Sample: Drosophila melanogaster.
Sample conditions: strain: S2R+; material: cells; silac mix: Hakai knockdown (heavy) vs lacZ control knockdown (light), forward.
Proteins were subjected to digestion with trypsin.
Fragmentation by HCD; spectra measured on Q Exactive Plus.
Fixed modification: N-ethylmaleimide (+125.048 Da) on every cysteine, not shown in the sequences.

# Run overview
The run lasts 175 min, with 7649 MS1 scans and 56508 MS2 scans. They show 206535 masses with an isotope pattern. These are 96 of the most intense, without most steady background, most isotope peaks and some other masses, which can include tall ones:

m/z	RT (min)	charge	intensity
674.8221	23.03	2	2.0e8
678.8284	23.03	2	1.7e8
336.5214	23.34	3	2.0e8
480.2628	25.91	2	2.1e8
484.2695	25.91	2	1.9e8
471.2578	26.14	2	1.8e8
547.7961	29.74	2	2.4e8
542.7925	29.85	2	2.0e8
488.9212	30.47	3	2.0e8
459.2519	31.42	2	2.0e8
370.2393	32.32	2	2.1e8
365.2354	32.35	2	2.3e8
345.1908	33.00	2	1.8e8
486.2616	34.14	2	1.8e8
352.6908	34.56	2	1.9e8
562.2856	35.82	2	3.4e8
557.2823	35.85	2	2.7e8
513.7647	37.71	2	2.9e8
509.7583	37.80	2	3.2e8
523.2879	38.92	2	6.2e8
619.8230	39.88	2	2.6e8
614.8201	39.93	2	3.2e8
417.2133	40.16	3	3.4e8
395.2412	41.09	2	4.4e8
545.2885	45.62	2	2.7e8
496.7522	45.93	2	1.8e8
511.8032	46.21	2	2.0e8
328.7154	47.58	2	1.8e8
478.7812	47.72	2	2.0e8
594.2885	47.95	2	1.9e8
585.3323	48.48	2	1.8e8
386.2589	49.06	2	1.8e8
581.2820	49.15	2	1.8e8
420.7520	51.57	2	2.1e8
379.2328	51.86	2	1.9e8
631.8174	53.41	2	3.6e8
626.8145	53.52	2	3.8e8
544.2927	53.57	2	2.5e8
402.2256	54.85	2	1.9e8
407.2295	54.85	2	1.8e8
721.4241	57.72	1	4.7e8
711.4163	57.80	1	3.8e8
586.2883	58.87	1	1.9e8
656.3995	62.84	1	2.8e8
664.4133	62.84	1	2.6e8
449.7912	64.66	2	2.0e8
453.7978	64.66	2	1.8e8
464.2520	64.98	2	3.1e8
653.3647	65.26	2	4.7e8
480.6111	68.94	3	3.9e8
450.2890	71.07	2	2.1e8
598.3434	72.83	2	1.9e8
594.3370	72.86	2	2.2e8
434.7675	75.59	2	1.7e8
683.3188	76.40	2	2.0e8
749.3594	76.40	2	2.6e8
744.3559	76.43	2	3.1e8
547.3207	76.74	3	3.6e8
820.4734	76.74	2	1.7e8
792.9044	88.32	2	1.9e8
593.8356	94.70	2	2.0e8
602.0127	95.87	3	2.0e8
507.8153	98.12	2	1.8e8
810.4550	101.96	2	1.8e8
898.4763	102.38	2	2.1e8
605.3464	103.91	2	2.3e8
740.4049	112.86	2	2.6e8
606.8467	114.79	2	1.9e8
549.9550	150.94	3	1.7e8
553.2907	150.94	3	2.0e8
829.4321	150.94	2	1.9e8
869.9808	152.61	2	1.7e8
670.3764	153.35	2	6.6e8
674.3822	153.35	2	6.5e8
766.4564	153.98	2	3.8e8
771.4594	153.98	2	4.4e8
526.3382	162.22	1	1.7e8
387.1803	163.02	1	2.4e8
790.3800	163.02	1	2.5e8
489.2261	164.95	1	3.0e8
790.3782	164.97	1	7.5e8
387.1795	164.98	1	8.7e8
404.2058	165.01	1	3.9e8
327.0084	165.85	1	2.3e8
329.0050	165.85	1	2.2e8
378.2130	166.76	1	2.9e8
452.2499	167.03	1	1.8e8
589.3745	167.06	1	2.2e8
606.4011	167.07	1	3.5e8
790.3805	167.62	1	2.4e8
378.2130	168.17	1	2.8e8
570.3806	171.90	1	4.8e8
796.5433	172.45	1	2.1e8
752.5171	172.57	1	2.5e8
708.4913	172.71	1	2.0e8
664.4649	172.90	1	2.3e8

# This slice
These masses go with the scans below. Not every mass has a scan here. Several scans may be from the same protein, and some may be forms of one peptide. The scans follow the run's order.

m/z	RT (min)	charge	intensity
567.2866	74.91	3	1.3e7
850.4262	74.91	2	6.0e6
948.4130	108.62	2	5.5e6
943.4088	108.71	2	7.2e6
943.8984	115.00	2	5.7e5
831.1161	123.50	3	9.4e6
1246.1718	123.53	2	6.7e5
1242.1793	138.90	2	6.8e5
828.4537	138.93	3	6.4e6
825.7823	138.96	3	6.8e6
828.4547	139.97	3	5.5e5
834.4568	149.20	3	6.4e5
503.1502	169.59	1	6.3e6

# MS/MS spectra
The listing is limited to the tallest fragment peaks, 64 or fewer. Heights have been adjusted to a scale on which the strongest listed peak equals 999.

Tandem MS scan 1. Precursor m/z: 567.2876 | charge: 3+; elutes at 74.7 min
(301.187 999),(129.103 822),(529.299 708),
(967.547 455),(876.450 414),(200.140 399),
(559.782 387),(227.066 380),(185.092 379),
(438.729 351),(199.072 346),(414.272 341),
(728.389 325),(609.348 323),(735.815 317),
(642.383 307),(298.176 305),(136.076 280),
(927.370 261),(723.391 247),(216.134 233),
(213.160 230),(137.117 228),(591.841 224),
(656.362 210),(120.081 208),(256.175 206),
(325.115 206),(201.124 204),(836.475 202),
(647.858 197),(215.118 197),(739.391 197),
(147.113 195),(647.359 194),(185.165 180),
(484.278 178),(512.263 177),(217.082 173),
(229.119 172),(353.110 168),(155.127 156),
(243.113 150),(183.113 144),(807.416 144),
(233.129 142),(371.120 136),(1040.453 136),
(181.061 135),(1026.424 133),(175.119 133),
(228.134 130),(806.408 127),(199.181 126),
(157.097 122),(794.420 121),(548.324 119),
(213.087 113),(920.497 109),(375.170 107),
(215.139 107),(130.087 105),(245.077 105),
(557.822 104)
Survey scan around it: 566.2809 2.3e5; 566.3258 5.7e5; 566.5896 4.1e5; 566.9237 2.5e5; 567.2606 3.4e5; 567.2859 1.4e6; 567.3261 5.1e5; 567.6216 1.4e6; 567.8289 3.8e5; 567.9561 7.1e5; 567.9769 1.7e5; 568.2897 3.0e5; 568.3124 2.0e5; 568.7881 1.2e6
Marked peaks: {"y1 +K": 147.113, "y3 +PG": 301.187, "y4 +L": 414.272, "y5 +D": 529.299, "y6 +I": 642.383, "y9 +PDL": 967.547, "y9²⁺": 484.278, "y10²⁺ +K": 548.324, "y11²⁺ +S": 591.841, "y12²⁺ +E": 656.362, "y14²⁺ +GS": 728.389, "b2 +ED": 245.077, "y1-H2O": 129.103, "y1-NH3": 130.087, "y12-H2O²⁺": 647.359, "b2-H2O": 227.066, "b4-H2O": 371.120, "b9-H2O": 927.370, "b10-H2O": 1040.453, "a2": 217.082, "y12-H2O²⁺ isotope": 647.858}
Leading candidate: EDGSESKPDLIDLPGK
Estimated probability: 0.99
Also possible: none close
Protein: Regulator of chromosome condensation (Rcc1, P25171)

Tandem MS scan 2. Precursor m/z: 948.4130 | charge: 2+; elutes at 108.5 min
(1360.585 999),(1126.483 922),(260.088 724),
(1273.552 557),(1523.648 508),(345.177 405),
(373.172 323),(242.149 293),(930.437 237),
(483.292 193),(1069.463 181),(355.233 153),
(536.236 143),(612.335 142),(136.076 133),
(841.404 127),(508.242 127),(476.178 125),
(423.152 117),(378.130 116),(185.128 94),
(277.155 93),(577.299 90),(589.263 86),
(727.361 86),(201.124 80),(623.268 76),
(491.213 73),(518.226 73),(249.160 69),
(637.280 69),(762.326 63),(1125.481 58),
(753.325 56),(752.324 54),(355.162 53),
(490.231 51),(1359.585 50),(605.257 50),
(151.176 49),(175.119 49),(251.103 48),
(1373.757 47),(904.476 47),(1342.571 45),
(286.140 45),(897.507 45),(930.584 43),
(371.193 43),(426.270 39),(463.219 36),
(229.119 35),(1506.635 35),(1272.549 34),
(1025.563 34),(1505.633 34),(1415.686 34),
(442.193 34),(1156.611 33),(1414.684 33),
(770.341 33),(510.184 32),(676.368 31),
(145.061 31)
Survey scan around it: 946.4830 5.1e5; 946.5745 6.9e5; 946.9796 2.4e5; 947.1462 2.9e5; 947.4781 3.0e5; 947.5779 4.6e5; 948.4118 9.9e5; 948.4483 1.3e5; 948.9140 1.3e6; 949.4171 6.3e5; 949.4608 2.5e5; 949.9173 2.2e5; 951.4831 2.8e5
Marked peaks: {"y1 +R[Label:13C(6)15N(4)]": 185.128, "y2 +G": 242.149, "y3 +L": 355.233, "y4 +A": 426.270, "y5 +G": 483.292, "y6 +E": 612.335, "y7 +D": 727.361, "y8 +N": 841.404, "y9 +C": 1069.463, "y10 +G": 1126.483, "y11 +F": 1273.552, "y11²⁺": 637.280, "y12 +S": 1360.585, "y13 +Y": 1523.648, "y13²⁺": 762.326, "b2 +SG": 145.061, "b3 +D": 260.088, "b4 +I": 373.172, "b5 +Y": 536.236, "b6 +S": 623.268, "b7 +F": 770.341, "y12-H2O": 1342.571, "y13-H2O": 1505.633, "y13-NH3": 1506.635, "y13-H2O²⁺": 753.325, "b4-H2O": 355.162, "b5-H2O": 518.226, "b6-H2O": 605.257, "b7-H2O": 752.324, "a4": 345.177, "a5": 508.242, "int. DI-CO": 201.124, "int. DI": 229.119, "int. IY-CO": 249.160, "int. YS": 251.103, "int. IY": 277.155, "int. GDI": 286.140, "int. EGAL": 371.193, "Imm-Y": 136.076}
Leading candidate: SGDIYSFGCNDEGALGR[Label:13C(6)15N(4)]
Estimated probability: 0.99
Also possible: none close
Protein: Regulator of chromosome condensation (Rcc1, P25171)

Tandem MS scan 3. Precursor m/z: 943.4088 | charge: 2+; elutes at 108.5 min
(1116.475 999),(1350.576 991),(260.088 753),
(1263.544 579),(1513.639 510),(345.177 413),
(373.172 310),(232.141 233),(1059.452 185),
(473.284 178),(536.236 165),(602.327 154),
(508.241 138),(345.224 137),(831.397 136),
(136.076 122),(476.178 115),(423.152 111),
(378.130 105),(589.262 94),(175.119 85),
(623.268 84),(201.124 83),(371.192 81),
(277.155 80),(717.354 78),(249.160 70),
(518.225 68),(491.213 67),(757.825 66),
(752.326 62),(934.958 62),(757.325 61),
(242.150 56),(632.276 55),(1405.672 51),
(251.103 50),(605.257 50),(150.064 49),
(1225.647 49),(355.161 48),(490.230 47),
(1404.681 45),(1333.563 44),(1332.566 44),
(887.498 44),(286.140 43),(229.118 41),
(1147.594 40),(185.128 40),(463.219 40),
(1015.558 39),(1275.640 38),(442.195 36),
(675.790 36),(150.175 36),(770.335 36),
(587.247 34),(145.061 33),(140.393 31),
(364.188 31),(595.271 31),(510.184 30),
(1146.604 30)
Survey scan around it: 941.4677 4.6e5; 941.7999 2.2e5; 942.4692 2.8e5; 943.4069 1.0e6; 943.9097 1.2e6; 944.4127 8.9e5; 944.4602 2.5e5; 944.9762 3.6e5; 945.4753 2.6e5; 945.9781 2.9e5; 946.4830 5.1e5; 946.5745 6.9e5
Compared with scan 2, the neutral mass is about 10.01 Da lighter. Shared peaks include scan 2's b2, b3, b4, b5, b6 and b7. Shifted by that mass: scan 2's y1 to 175.119, y2 to 232.141, y3 to 345.224, y5 to 473.284, y6 to 602.327.
Marked peaks: {"y1 +R": 175.119, "y2 +G": 232.141, "y3 +L": 345.224, "y5 +GA": 473.284, "y6 +E": 602.327, "y7 +D": 717.354, "y8 +N": 831.397, "y9 +C": 1059.452, "y10 +G": 1116.475, "y11 +F": 1263.544, "y11²⁺": 632.276, "y12 +S": 1350.576, "y12²⁺": 675.790, "y13 +Y": 1513.639, "y13²⁺": 757.325, "b2 +SG": 145.061, "b3 +D": 260.088, "b4 +I": 373.172, "b5 +Y": 536.236, "b6 +S": 623.268, "b7 +F": 770.335, "y12-H2O": 1332.566, "b4-H2O": 355.161, "b5-H2O": 518.225, "b6-H2O": 605.257, "b7-H2O": 752.326, "a4": 345.177, "a5": 508.241, "a6": 595.271, "int. AL": 185.128, "int. DI-CO": 201.124, "int. DI": 229.118, "int. GAL": 242.150, "int. IY-CO": 249.160, "int. YS": 251.103, "int. IY": 277.155, "int. GDI": 286.140, "int. IYS": 364.188, "int. EGAL": 371.192, "Imm-Y": 136.076, "y13²⁺ isotope": 757.825, "y12-H2O isotope": 1333.563}
Leading candidate: SGDIYSFGCNDEGALGR
Estimated probability: 0.99
Also possible: none close
Protein: Regulator of chromosome condensation (Rcc1, P25171)

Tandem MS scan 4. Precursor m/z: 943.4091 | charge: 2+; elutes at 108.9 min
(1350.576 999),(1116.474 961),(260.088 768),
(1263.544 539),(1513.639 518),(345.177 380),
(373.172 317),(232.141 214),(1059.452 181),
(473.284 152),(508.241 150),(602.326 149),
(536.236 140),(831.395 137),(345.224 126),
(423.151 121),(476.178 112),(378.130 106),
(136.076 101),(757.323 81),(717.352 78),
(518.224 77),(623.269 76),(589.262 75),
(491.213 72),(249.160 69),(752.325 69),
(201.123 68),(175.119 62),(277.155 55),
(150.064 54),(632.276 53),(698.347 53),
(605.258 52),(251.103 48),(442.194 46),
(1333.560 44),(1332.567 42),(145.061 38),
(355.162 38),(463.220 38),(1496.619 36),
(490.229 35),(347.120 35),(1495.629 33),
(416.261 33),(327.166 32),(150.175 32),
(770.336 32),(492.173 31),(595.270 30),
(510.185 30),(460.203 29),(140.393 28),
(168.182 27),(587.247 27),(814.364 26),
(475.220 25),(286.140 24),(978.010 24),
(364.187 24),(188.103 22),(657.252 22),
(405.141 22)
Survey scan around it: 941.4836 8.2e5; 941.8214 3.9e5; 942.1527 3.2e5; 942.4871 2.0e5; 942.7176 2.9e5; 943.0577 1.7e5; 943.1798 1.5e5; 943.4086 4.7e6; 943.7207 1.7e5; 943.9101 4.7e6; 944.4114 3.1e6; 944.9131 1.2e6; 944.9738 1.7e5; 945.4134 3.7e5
Same precursor as scan 3 and at about the same time. Shared peaks include that scan's y8, y9, y10, y11, y11²⁺, y12, y13 and y13²⁺.
Marked peaks: {"y1 +R": 175.119, "y2 +G": 232.141, "y3 +L": 345.224, "y4 +A": 416.261, "y5 +G": 473.284, "y6 +E": 602.326, "y7 +D": 717.352, "y8 +N": 831.395, "y9 +C": 1059.452, "y10 +G": 1116.474, "y11 +F": 1263.544, "y11²⁺": 632.276, "y12 +S": 1350.576, "y13 +Y": 1513.639, "y13²⁺": 757.323, "b2 +SG": 145.061, "b3 +D": 260.088, "b4 +I": 373.172, "b5 +Y": 536.236, "b6 +S": 623.269, "b7 +F": 770.336, "y8-NH3": 814.364, "y12-H2O": 1332.567, "y12-NH3": 1333.560, "y13-H2O": 1495.629, "y13-NH3": 1496.619, "b4-H2O": 355.162, "b5-H2O": 518.224, "b6-H2O": 605.258, "b7-H2O": 752.325, "a4": 345.177, "a5": 508.241, "a6": 595.270, "int. IY-CO": 249.160, "int. YS": 251.103, "int. IY": 277.155, "int. GDI": 286.140, "int. IYS": 364.187, "Imm-Y": 136.076}
Leading candidate: SGDIYSFGCNDEGALGR
Estimated probability: 0.99
Also possible: none close
Protein: Regulator of chromosome condensation (Rcc1, P25171)

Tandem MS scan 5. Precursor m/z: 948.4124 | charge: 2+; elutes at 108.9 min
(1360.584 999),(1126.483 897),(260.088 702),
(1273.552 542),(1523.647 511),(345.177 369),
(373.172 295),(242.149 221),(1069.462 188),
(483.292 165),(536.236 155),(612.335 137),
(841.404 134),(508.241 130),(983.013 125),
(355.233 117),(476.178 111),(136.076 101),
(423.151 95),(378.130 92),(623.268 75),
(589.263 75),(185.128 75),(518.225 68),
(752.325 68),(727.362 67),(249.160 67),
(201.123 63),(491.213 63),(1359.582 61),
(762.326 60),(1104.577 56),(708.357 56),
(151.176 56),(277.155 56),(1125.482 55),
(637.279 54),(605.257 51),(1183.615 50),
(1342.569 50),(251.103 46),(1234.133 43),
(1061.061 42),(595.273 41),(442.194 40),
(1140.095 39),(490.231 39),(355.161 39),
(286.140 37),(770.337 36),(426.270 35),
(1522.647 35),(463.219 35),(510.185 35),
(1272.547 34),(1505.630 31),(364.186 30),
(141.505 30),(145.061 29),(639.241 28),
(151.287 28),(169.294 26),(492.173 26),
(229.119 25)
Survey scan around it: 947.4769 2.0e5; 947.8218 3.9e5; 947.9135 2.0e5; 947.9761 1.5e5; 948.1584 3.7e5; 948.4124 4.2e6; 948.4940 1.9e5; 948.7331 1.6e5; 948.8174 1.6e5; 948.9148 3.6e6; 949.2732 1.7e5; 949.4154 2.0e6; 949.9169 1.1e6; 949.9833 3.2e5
Same precursor as scan 2 and at about the same time. Shared peaks include scan 2's y8, y9, y10, y11, y11²⁺, y12, y13 and y13²⁺.
Marked peaks: {"y1 +R[Label:13C(6)15N(4)]": 185.128, "y2 +G": 242.149, "y3 +L": 355.233, "y4 +A": 426.270, "y5 +G": 483.292, "y6 +E": 612.335, "y7 +D": 727.362, "y8 +N": 841.404, "y9 +C": 1069.462, "y10 +G": 1126.483, "y11 +F": 1273.552, "y11²⁺": 637.279, "y12 +S": 1360.584, "y13 +Y": 1523.647, "y13²⁺": 762.326, "b2 +SG": 145.061, "b3 +D": 260.088, "b4 +I": 373.172, "b5 +Y": 536.236, "b6 +S": 623.268, "b7 +F": 770.337, "y12-H2O": 1342.569, "y13-H2O": 1505.630, "b4-H2O": 355.161, "b5-H2O": 518.225, "b6-H2O": 605.257, "b7-H2O": 752.325, "a4": 345.177, "a5": 508.241, "a6": 595.273, "int. DI-CO": 201.123, "int. DI": 229.119, "int. IY-CO": 249.160, "int. YS": 251.103, "int. IY": 277.155, "int. GDI": 286.140, "int. IYS": 364.186, "Imm-Y": 136.076}
Leading candidate: SGDIYSFGCNDEGALGR[Label:13C(6)15N(4)]
Estimated probability: 0.99
Also possible: none close
Protein: Regulator of chromosome condensation (Rcc1, P25171)

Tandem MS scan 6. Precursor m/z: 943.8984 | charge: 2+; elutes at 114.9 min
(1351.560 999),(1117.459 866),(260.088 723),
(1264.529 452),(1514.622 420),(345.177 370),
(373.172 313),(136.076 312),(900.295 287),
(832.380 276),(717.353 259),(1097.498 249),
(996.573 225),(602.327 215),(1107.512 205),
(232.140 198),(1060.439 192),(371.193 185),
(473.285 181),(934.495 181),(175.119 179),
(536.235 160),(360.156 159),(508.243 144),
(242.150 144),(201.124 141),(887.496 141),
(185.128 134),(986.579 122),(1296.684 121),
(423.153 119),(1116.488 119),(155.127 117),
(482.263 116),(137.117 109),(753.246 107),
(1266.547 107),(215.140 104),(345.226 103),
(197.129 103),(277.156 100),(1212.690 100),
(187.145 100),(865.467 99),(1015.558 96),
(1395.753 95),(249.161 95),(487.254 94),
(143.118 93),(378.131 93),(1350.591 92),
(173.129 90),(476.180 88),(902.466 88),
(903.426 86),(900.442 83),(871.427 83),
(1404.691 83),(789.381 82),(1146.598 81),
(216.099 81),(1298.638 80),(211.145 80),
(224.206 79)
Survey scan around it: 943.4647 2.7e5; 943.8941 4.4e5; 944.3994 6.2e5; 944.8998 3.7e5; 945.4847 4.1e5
Compared with scan 4, the neutral mass is about 0.98 Da heavier. The peaks in common include scan 4's b4, b5, y1, y2, y3, y5, y6 and y7. Shifted by that mass: scan 4's y8 to 832.380, y9 to 1060.439, y10 to 1117.459, y11 to 1264.529, y12 to 1351.560.
Marked peaks: {"y1 +R": 175.119, "y2 +G": 232.140, "y3 +L": 345.226, "y5 +GA": 473.285, "y6 +E": 602.327, "y7 +D": 717.353, "y8 +N[Deamidated]": 832.380, "y9 +C": 1060.439, "y10 +G": 1117.459, "y11 +F": 1264.529, "y12 +S": 1351.560, "y13 +Y": 1514.622, "b3 +SGD": 260.088, "b4 +I": 373.172, "b5 +Y": 536.235, "a4": 345.177, "a5": 508.243, "int. AL": 185.128, "int. GAL": 242.150, "int. IY-CO": 249.161, "int. IY": 277.156, "int. EGAL": 371.193, "Imm-Y": 136.076}
Leading candidate: SGDIYSFGCN[Deamidated]DEGALGR
Estimated probability: 0.99
Also possible: none close
Protein: Regulator of chromosome condensation (Rcc1, P25171)

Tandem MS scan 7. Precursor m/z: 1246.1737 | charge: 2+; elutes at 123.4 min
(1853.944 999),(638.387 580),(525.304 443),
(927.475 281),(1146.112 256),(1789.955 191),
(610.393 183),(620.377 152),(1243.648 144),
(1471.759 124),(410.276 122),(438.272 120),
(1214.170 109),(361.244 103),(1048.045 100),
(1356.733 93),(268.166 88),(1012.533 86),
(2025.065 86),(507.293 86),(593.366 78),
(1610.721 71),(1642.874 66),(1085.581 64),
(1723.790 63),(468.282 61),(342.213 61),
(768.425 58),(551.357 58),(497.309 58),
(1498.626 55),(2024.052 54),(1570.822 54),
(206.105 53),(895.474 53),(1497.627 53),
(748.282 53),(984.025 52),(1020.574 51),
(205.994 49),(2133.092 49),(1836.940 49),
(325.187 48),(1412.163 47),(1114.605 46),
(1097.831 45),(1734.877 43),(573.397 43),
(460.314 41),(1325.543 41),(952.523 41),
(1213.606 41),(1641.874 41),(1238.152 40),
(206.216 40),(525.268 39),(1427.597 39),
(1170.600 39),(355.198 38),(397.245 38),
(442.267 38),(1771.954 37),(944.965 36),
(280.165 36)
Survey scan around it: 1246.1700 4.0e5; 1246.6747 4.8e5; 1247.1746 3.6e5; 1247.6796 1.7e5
Marked peaks: {"y3 +LTK": 361.244, "y4 +V": 460.314, "y5 +L": 573.397, "y10": 1085.581, "y12 +SA": 1243.648, "y13 +I": 1356.733, "y14 +D": 1471.759, "y15 +V": 1570.822, "y16 +A": 1641.874, "y18 +PD": 1853.944, "y18²⁺": 927.475, "y19²⁺ +I": 984.025, "y20 +G": 2024.052, "y20²⁺": 1012.533, "y21²⁺ +A": 1048.045, "y23²⁺ +PV": 1146.112, "b4": 397.245, "b5 +A": 468.282, "b6 +G": 525.304, "b7 +I": 638.387, "b11": 1020.574, "y18-CH4SO": 1789.955, "y18-CH4SO²⁺": 895.474, "b3-H2O": 280.165, "b6-H2O": 507.293, "b7-H2O": 620.377, "a6": 497.309, "a7": 610.393, "precursor-CH4SO²⁺": 1214.170, "int. PVA": 268.166, "int. PVAG": 325.187, "int. SPVA": 355.198, "int. PVAGI": 438.272, "y16 isotope": 1642.874, "y20 isotope": 2025.065}
Leading candidate: LSPVAGIPDAVDISAGGM[Oxidation]HNLVLTK
Estimated probability: 0.99
Also possible: none close
Protein: Regulator of chromosome condensation (Rcc1, P25171)

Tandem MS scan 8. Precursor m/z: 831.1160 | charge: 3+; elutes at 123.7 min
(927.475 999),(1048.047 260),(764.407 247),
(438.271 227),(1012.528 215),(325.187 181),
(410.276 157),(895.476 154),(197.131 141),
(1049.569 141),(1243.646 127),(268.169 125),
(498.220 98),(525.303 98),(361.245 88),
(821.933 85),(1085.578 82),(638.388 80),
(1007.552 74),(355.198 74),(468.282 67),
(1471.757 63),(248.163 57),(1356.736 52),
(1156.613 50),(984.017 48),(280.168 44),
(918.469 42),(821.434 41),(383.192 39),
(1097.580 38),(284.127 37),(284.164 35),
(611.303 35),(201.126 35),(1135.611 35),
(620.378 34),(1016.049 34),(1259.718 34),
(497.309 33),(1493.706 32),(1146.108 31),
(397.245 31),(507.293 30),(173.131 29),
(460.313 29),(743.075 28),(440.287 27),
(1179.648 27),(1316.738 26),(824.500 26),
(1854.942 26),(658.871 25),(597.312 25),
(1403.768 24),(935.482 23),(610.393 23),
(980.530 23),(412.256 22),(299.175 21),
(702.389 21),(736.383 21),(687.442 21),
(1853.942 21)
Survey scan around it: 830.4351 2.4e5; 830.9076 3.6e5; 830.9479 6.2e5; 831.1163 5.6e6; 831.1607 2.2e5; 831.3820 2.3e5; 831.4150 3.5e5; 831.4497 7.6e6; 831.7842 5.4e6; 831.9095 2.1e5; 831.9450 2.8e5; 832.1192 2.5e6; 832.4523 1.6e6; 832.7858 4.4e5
Same neutral mass as scan 7, at another charge and at about the same time. Shared peaks include that scan's y13, y14, y18, y18²⁺, y19²⁺, y20²⁺, y21²⁺ and y23²⁺.
Marked peaks: {"y2 +TK": 248.163, "y3 +L": 361.245, "y4 +V": 460.313, "y6 +NL": 687.442, "y7 +H": 824.500, "y10 +GGM[Oxidation]": 1085.578, "y11 +A": 1156.613, "y12 +S": 1243.646, "y13 +I": 1356.736, "y14 +D": 1471.757, "y14²⁺": 736.383, "y16²⁺ +AV": 821.434, "y18 +PD": 1853.942, "y18²⁺": 927.475, "y19²⁺ +I": 984.017, "y20²⁺ +G": 1012.528, "y21²⁺ +A": 1048.047, "y22²⁺ +V": 1097.580, "y23²⁺ +P": 1146.108, "y23³⁺": 764.407, "b2 +LS": 201.126, "b4 +PV": 397.245, "b5 +A": 468.282, "b6 +G": 525.303, "b7 +I": 638.388, "y12-CH4SO": 1179.648, "y18-CH4SO²⁺": 895.476, "y18-H2O²⁺": 918.469, "y20-CH4SO²⁺": 980.530, "y21-CH4SO²⁺": 1016.049, "b3-H2O": 280.168, "b6-H2O": 507.293, "b7-H2O": 620.378, "b20-CH4SO": 1854.942, "a2": 173.131, "a5": 440.287, "a6": 497.309, "a7": 610.393, "int. PVAG": 325.187, "int. SPVA": 355.198, "int. GIPD": 383.192, "int. PVAGI": 438.271, "int. PDAVD": 498.220, "int. PDAVDI": 611.303}
Leading candidate: LSPVAGIPDAVDISAGGM[Oxidation]HNLVLTK
Estimated probability: 0.99
Also possible: none close
Protein: Regulator of chromosome condensation (Rcc1, P25171)

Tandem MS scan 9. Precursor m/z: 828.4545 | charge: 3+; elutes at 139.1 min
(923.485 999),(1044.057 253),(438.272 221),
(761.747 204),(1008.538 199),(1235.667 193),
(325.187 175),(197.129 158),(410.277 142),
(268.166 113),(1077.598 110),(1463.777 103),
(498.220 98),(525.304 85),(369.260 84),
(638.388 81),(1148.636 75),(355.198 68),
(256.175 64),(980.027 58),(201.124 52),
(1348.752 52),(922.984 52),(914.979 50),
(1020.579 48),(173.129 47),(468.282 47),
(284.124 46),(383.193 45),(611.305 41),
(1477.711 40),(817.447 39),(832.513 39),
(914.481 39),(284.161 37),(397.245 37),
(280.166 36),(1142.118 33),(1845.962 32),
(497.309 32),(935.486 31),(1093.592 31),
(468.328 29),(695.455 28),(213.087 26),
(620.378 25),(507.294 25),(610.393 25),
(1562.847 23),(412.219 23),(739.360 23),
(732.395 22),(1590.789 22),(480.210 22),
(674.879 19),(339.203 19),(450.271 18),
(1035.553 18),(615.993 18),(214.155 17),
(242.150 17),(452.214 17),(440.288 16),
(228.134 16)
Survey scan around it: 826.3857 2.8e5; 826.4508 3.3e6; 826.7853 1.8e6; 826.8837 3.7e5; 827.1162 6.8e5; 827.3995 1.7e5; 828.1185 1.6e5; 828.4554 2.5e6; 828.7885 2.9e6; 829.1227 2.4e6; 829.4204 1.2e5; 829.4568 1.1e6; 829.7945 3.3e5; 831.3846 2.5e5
Against scan 8, the neutral mass is about 7.98 Da lighter. The peaks in common include that scan's b2, b4, b5, b6 and b7. Shifted by that mass, divided by the ion's charge: that scan's y10 to 1077.598, y11 to 1148.636, y12 to 1235.667, y13 to 1348.752, y14²⁺ to 732.395.
Marked peaks: {"y2 +TK[Label:13C(6)15N(2)]": 256.175, "y3 +L": 369.260, "y4 +V": 468.328, "y6 +NL": 695.455, "y7 +H": 832.513, "y10 +GGM": 1077.598, "y11 +A": 1148.636, "y12 +S": 1235.667, "y13 +I": 1348.752, "y13²⁺": 674.879, "y14²⁺ +D": 732.395, "y15 +V": 1562.847, "y16²⁺ +A": 817.447, "y18 +PD": 1845.962, "y18²⁺": 923.485, "y19²⁺ +I": 980.027, "y20²⁺ +G": 1008.538, "y21²⁺ +A": 1044.057, "y22²⁺ +V": 1093.592, "y23²⁺ +P": 1142.118, "y23³⁺": 761.747, "b2 +LS": 201.124, "b4 +PV": 397.245, "b5 +A": 468.282, "b6 +G": 525.304, "b7 +I": 638.388, "b11": 1020.579, "b16": 1463.777, "y18-H2O²⁺": 914.481, "y18-NH3²⁺": 914.979, "y21-NH3²⁺": 1035.553, "b3-H2O": 280.166, "b5-H2O": 450.271, "b6-H2O": 507.294, "b7-H2O": 620.378, "a2": 173.129, "a5": 440.288, "a6": 497.309, "a7": 610.393, "int. PV": 197.129, "int. PD": 213.087, "int. NL": 228.134, "int. AGI": 242.150, "int. PVA": 268.166, "int. PDA": 284.124, "int. SPV": 284.161, "int. PVAG": 325.187, "int. AGIP": 339.203, "int. SPVA": 355.198, "int. GIPD": 383.193, "int. PVAGI": 438.272, "int. PDAVD": 498.220, "int. PDAVDI": 611.305}
Leading candidate: LSPVAGIPDAVDISAGGMHNLVLTK[Label:13C(6)15N(2)]
Estimated probability: 0.99
Also possible: none close
Protein: Regulator of chromosome condensation (Rcc1, P25171)

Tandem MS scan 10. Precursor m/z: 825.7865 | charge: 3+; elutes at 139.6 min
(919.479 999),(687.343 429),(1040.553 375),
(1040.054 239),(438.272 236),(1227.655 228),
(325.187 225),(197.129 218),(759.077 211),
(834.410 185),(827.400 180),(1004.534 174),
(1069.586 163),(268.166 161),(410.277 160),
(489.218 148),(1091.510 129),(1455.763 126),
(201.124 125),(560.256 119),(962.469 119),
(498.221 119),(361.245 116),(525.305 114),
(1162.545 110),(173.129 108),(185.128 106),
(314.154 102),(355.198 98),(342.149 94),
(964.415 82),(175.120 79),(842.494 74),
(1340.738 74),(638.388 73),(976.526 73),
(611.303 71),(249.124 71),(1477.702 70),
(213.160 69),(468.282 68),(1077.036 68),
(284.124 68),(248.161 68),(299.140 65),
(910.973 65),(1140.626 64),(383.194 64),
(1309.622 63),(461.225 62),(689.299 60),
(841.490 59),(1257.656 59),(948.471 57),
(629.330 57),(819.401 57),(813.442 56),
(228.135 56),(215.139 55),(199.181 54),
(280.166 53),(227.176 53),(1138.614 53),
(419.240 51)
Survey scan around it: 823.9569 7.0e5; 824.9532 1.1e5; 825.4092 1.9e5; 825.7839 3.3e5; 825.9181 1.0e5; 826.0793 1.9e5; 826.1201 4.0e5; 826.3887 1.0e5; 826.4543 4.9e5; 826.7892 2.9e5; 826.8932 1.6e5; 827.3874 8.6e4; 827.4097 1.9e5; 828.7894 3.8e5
Compared with scan 9, the neutral mass is about 8.00 Da lighter. Recurring here: that scan's b2, b5, b6 and b7. Shifted by that mass, divided by the ion's charge: scan 9's y10 to 1069.586, y11 to 1140.626, y12 to 1227.655, y13 to 1340.738, y16²⁺ to 813.442.
Marked peaks: {"y2 +TK": 248.161, "y3 +L": 361.245, "y10": 1069.586, "y11 +A": 1140.626, "y12 +S": 1227.655, "y13 +I": 1340.738, "y14 +D": 1455.763, "y16²⁺ +AV": 813.442, "y18²⁺ +PD": 919.479, "y20²⁺ +GI": 1004.534, "y21²⁺ +A": 1040.054, "y23³⁺ +PV": 759.077, "b2 +LS": 201.124, "b5 +PVA": 468.282, "b6 +G": 525.305, "b7 +I": 638.388, "y18-NH3²⁺": 910.973, "b3-H2O": 280.166, "a2": 173.129, "int. VAG": 228.135, "int. PVA": 268.166, "int. PDA": 284.124, "int. PVAG": 325.187, "int. SPVA": 355.198, "int. GIPD": 383.194, "int. PVAGI": 438.272, "int. PDAVD": 498.221, "int. PDAVDI": 611.303, "y21²⁺ isotope": 1040.553}
Leading candidate: LSPVAGIPDAVDISAGGMHNLVLTK
Estimated probability: 0.99
Also possible: none close
Protein: Regulator of chromosome condensation (Rcc1, P25171)

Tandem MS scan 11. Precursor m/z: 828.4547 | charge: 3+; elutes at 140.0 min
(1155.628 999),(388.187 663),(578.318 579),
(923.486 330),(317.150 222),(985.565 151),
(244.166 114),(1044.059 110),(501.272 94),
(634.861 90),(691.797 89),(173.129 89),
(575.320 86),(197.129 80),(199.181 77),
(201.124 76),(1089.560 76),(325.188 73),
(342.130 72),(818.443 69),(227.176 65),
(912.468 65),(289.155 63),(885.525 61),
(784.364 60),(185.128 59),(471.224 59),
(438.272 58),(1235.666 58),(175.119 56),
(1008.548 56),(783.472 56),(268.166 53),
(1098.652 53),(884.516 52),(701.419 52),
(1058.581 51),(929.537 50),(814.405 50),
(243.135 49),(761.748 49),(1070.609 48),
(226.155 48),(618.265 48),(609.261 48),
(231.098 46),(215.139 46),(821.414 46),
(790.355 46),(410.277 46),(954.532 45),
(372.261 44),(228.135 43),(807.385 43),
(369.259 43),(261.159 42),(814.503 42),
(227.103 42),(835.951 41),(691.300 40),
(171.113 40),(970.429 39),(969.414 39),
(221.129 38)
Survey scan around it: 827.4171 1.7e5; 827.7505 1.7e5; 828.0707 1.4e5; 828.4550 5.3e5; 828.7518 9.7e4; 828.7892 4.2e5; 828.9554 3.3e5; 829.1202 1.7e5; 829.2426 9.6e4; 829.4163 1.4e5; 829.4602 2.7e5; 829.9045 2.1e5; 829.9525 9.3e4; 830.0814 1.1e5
The same precursor as scan 9. Shared peaks include that scan's b2, y3, y12, y18²⁺, y20²⁺, y21²⁺ and y23³⁺.
Marked peaks: {"y3 +LTK[Label:13C(6)15N(2)]": 369.259, "y12": 1235.666, "y18²⁺": 923.486, "y20²⁺ +GI": 1008.548, "y21²⁺ +A": 1044.059, "y23³⁺ +PV": 761.748, "b2 +LS": 201.124, "y4-NH3²⁺": 226.155, "y7-H2O": 814.503, "a2": 173.129}
Leading candidate: LSPVAGIPDAVDISAGGMHNLVLTK[Label:13C(6)15N(2)]
Estimated probability: 0.85
Also possible: none close
Protein: Regulator of chromosome condensation (Rcc1, P25171)

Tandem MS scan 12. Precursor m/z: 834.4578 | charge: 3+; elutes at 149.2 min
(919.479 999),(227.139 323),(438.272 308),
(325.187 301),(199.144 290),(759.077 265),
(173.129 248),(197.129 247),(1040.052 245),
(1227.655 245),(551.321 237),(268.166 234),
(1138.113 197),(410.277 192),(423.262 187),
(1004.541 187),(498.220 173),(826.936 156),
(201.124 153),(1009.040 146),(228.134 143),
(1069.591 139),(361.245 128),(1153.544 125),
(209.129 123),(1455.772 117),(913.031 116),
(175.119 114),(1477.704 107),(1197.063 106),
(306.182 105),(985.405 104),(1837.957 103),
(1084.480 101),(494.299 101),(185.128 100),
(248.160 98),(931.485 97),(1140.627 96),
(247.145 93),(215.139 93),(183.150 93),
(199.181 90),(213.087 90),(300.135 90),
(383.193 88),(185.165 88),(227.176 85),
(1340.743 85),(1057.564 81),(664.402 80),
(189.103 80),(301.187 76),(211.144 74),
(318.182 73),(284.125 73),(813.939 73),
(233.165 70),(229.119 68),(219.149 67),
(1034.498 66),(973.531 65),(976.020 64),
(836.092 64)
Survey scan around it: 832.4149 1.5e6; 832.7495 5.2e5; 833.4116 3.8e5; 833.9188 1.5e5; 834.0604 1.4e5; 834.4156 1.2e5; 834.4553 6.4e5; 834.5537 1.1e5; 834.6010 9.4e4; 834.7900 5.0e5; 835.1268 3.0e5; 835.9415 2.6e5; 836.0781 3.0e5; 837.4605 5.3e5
Against scan 10, the neutral mass is about 26.01 Da heavier. Shared peaks include that scan's y11, y12, y13, y14, y18²⁺, y20²⁺, y21²⁺ and y23³⁺. Shifted by that mass: scan 10's b2 to 227.139, b5 to 494.299, b6 to 551.321, b7 to 664.402.
Marked peaks: {"y2 +TK": 248.160, "y3 +L": 361.245, "y10": 1069.591, "y11 +A": 1140.627, "y12 +S": 1227.655, "y13 +I": 1340.743, "y14 +D": 1455.772, "y18": 1837.957, "y18²⁺": 919.479, "y19²⁺ +I": 976.020, "y20²⁺ +G": 1004.541, "y21²⁺ +A": 1040.052, "y23²⁺ +PV": 1138.113, "y23³⁺": 759.077, "b2 +[Delta:H(2)C(2)]-LS": 227.139, "b4 +PV": 423.262, "b5 +A": 494.299, "b6 +G": 551.321, "b7 +I": 664.402, "b2-H2O": 209.129, "b3-H2O": 306.182, "a2": 199.144, "int. IS-CO": 173.129, "int. IP-CO": 183.150, "int. PV": 197.129, "int. IS": 201.124, "int. IP": 211.144, "int. PD": 213.087, "int. LT": 215.139, "int. NL": 228.134, "int. DI": 229.119, "int. PVA": 268.166, "int. PDA": 284.125, "int. PVAG": 325.187, "int. GIPD": 383.193, "int. PVAGI": 438.272, "int. PDAVD": 498.220}
Leading candidate: [Delta:H(2)C(2)]-LSPVAGIPDAVDISAGGMHNLVLTK
Estimated probability: 0.85
Also possible: none close
Protein: Regulator of chromosome condensation (Rcc1, P25171)

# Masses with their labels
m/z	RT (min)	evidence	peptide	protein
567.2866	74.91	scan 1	EDGSESKPDLIDLPGK	Rcc1
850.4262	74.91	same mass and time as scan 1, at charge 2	EDGSESKPDLIDLPGK	Rcc1
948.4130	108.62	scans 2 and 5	SGDIYSFGCNDEGALGR[Label:13C(6)15N(4)]	Rcc1
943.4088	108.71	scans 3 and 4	SGDIYSFGCNDEGALGR	Rcc1
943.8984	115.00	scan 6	SGDIYSFGCN[Deamidated]DEGALGR	Rcc1
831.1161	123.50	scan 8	LSPVAGIPDAVDISAGGM[Oxidation]HNLVLTK	Rcc1
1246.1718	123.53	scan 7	LSPVAGIPDAVDISAGGM[Oxidation]HNLVLTK	Rcc1
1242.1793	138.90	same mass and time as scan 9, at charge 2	LSPVAGIPDAVDISAGGMHNLVLTK[Label:13C(6)15N(2)]	Rcc1
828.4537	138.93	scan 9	LSPVAGIPDAVDISAGGMHNLVLTK[Label:13C(6)15N(2)]	Rcc1
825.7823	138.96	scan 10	LSPVAGIPDAVDISAGGMHNLVLTK	Rcc1
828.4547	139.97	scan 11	LSPVAGIPDAVDISAGGMHNLVLTK[Label:13C(6)15N(2)]	Rcc1
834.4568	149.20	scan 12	[Delta:H(2)C(2)]-LSPVAGIPDAVDISAGGMHNLVLTK	Rcc1
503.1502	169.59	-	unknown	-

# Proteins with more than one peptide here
- Scans 1, 2, 3, 4, 5, 6, 7, 8, 9, 10, 11 and 12: 3 peptides of Regulator of chromosome condensation (Rcc1, P25171). These scans cover residues 67-108 and 112-127 of its 547 residues.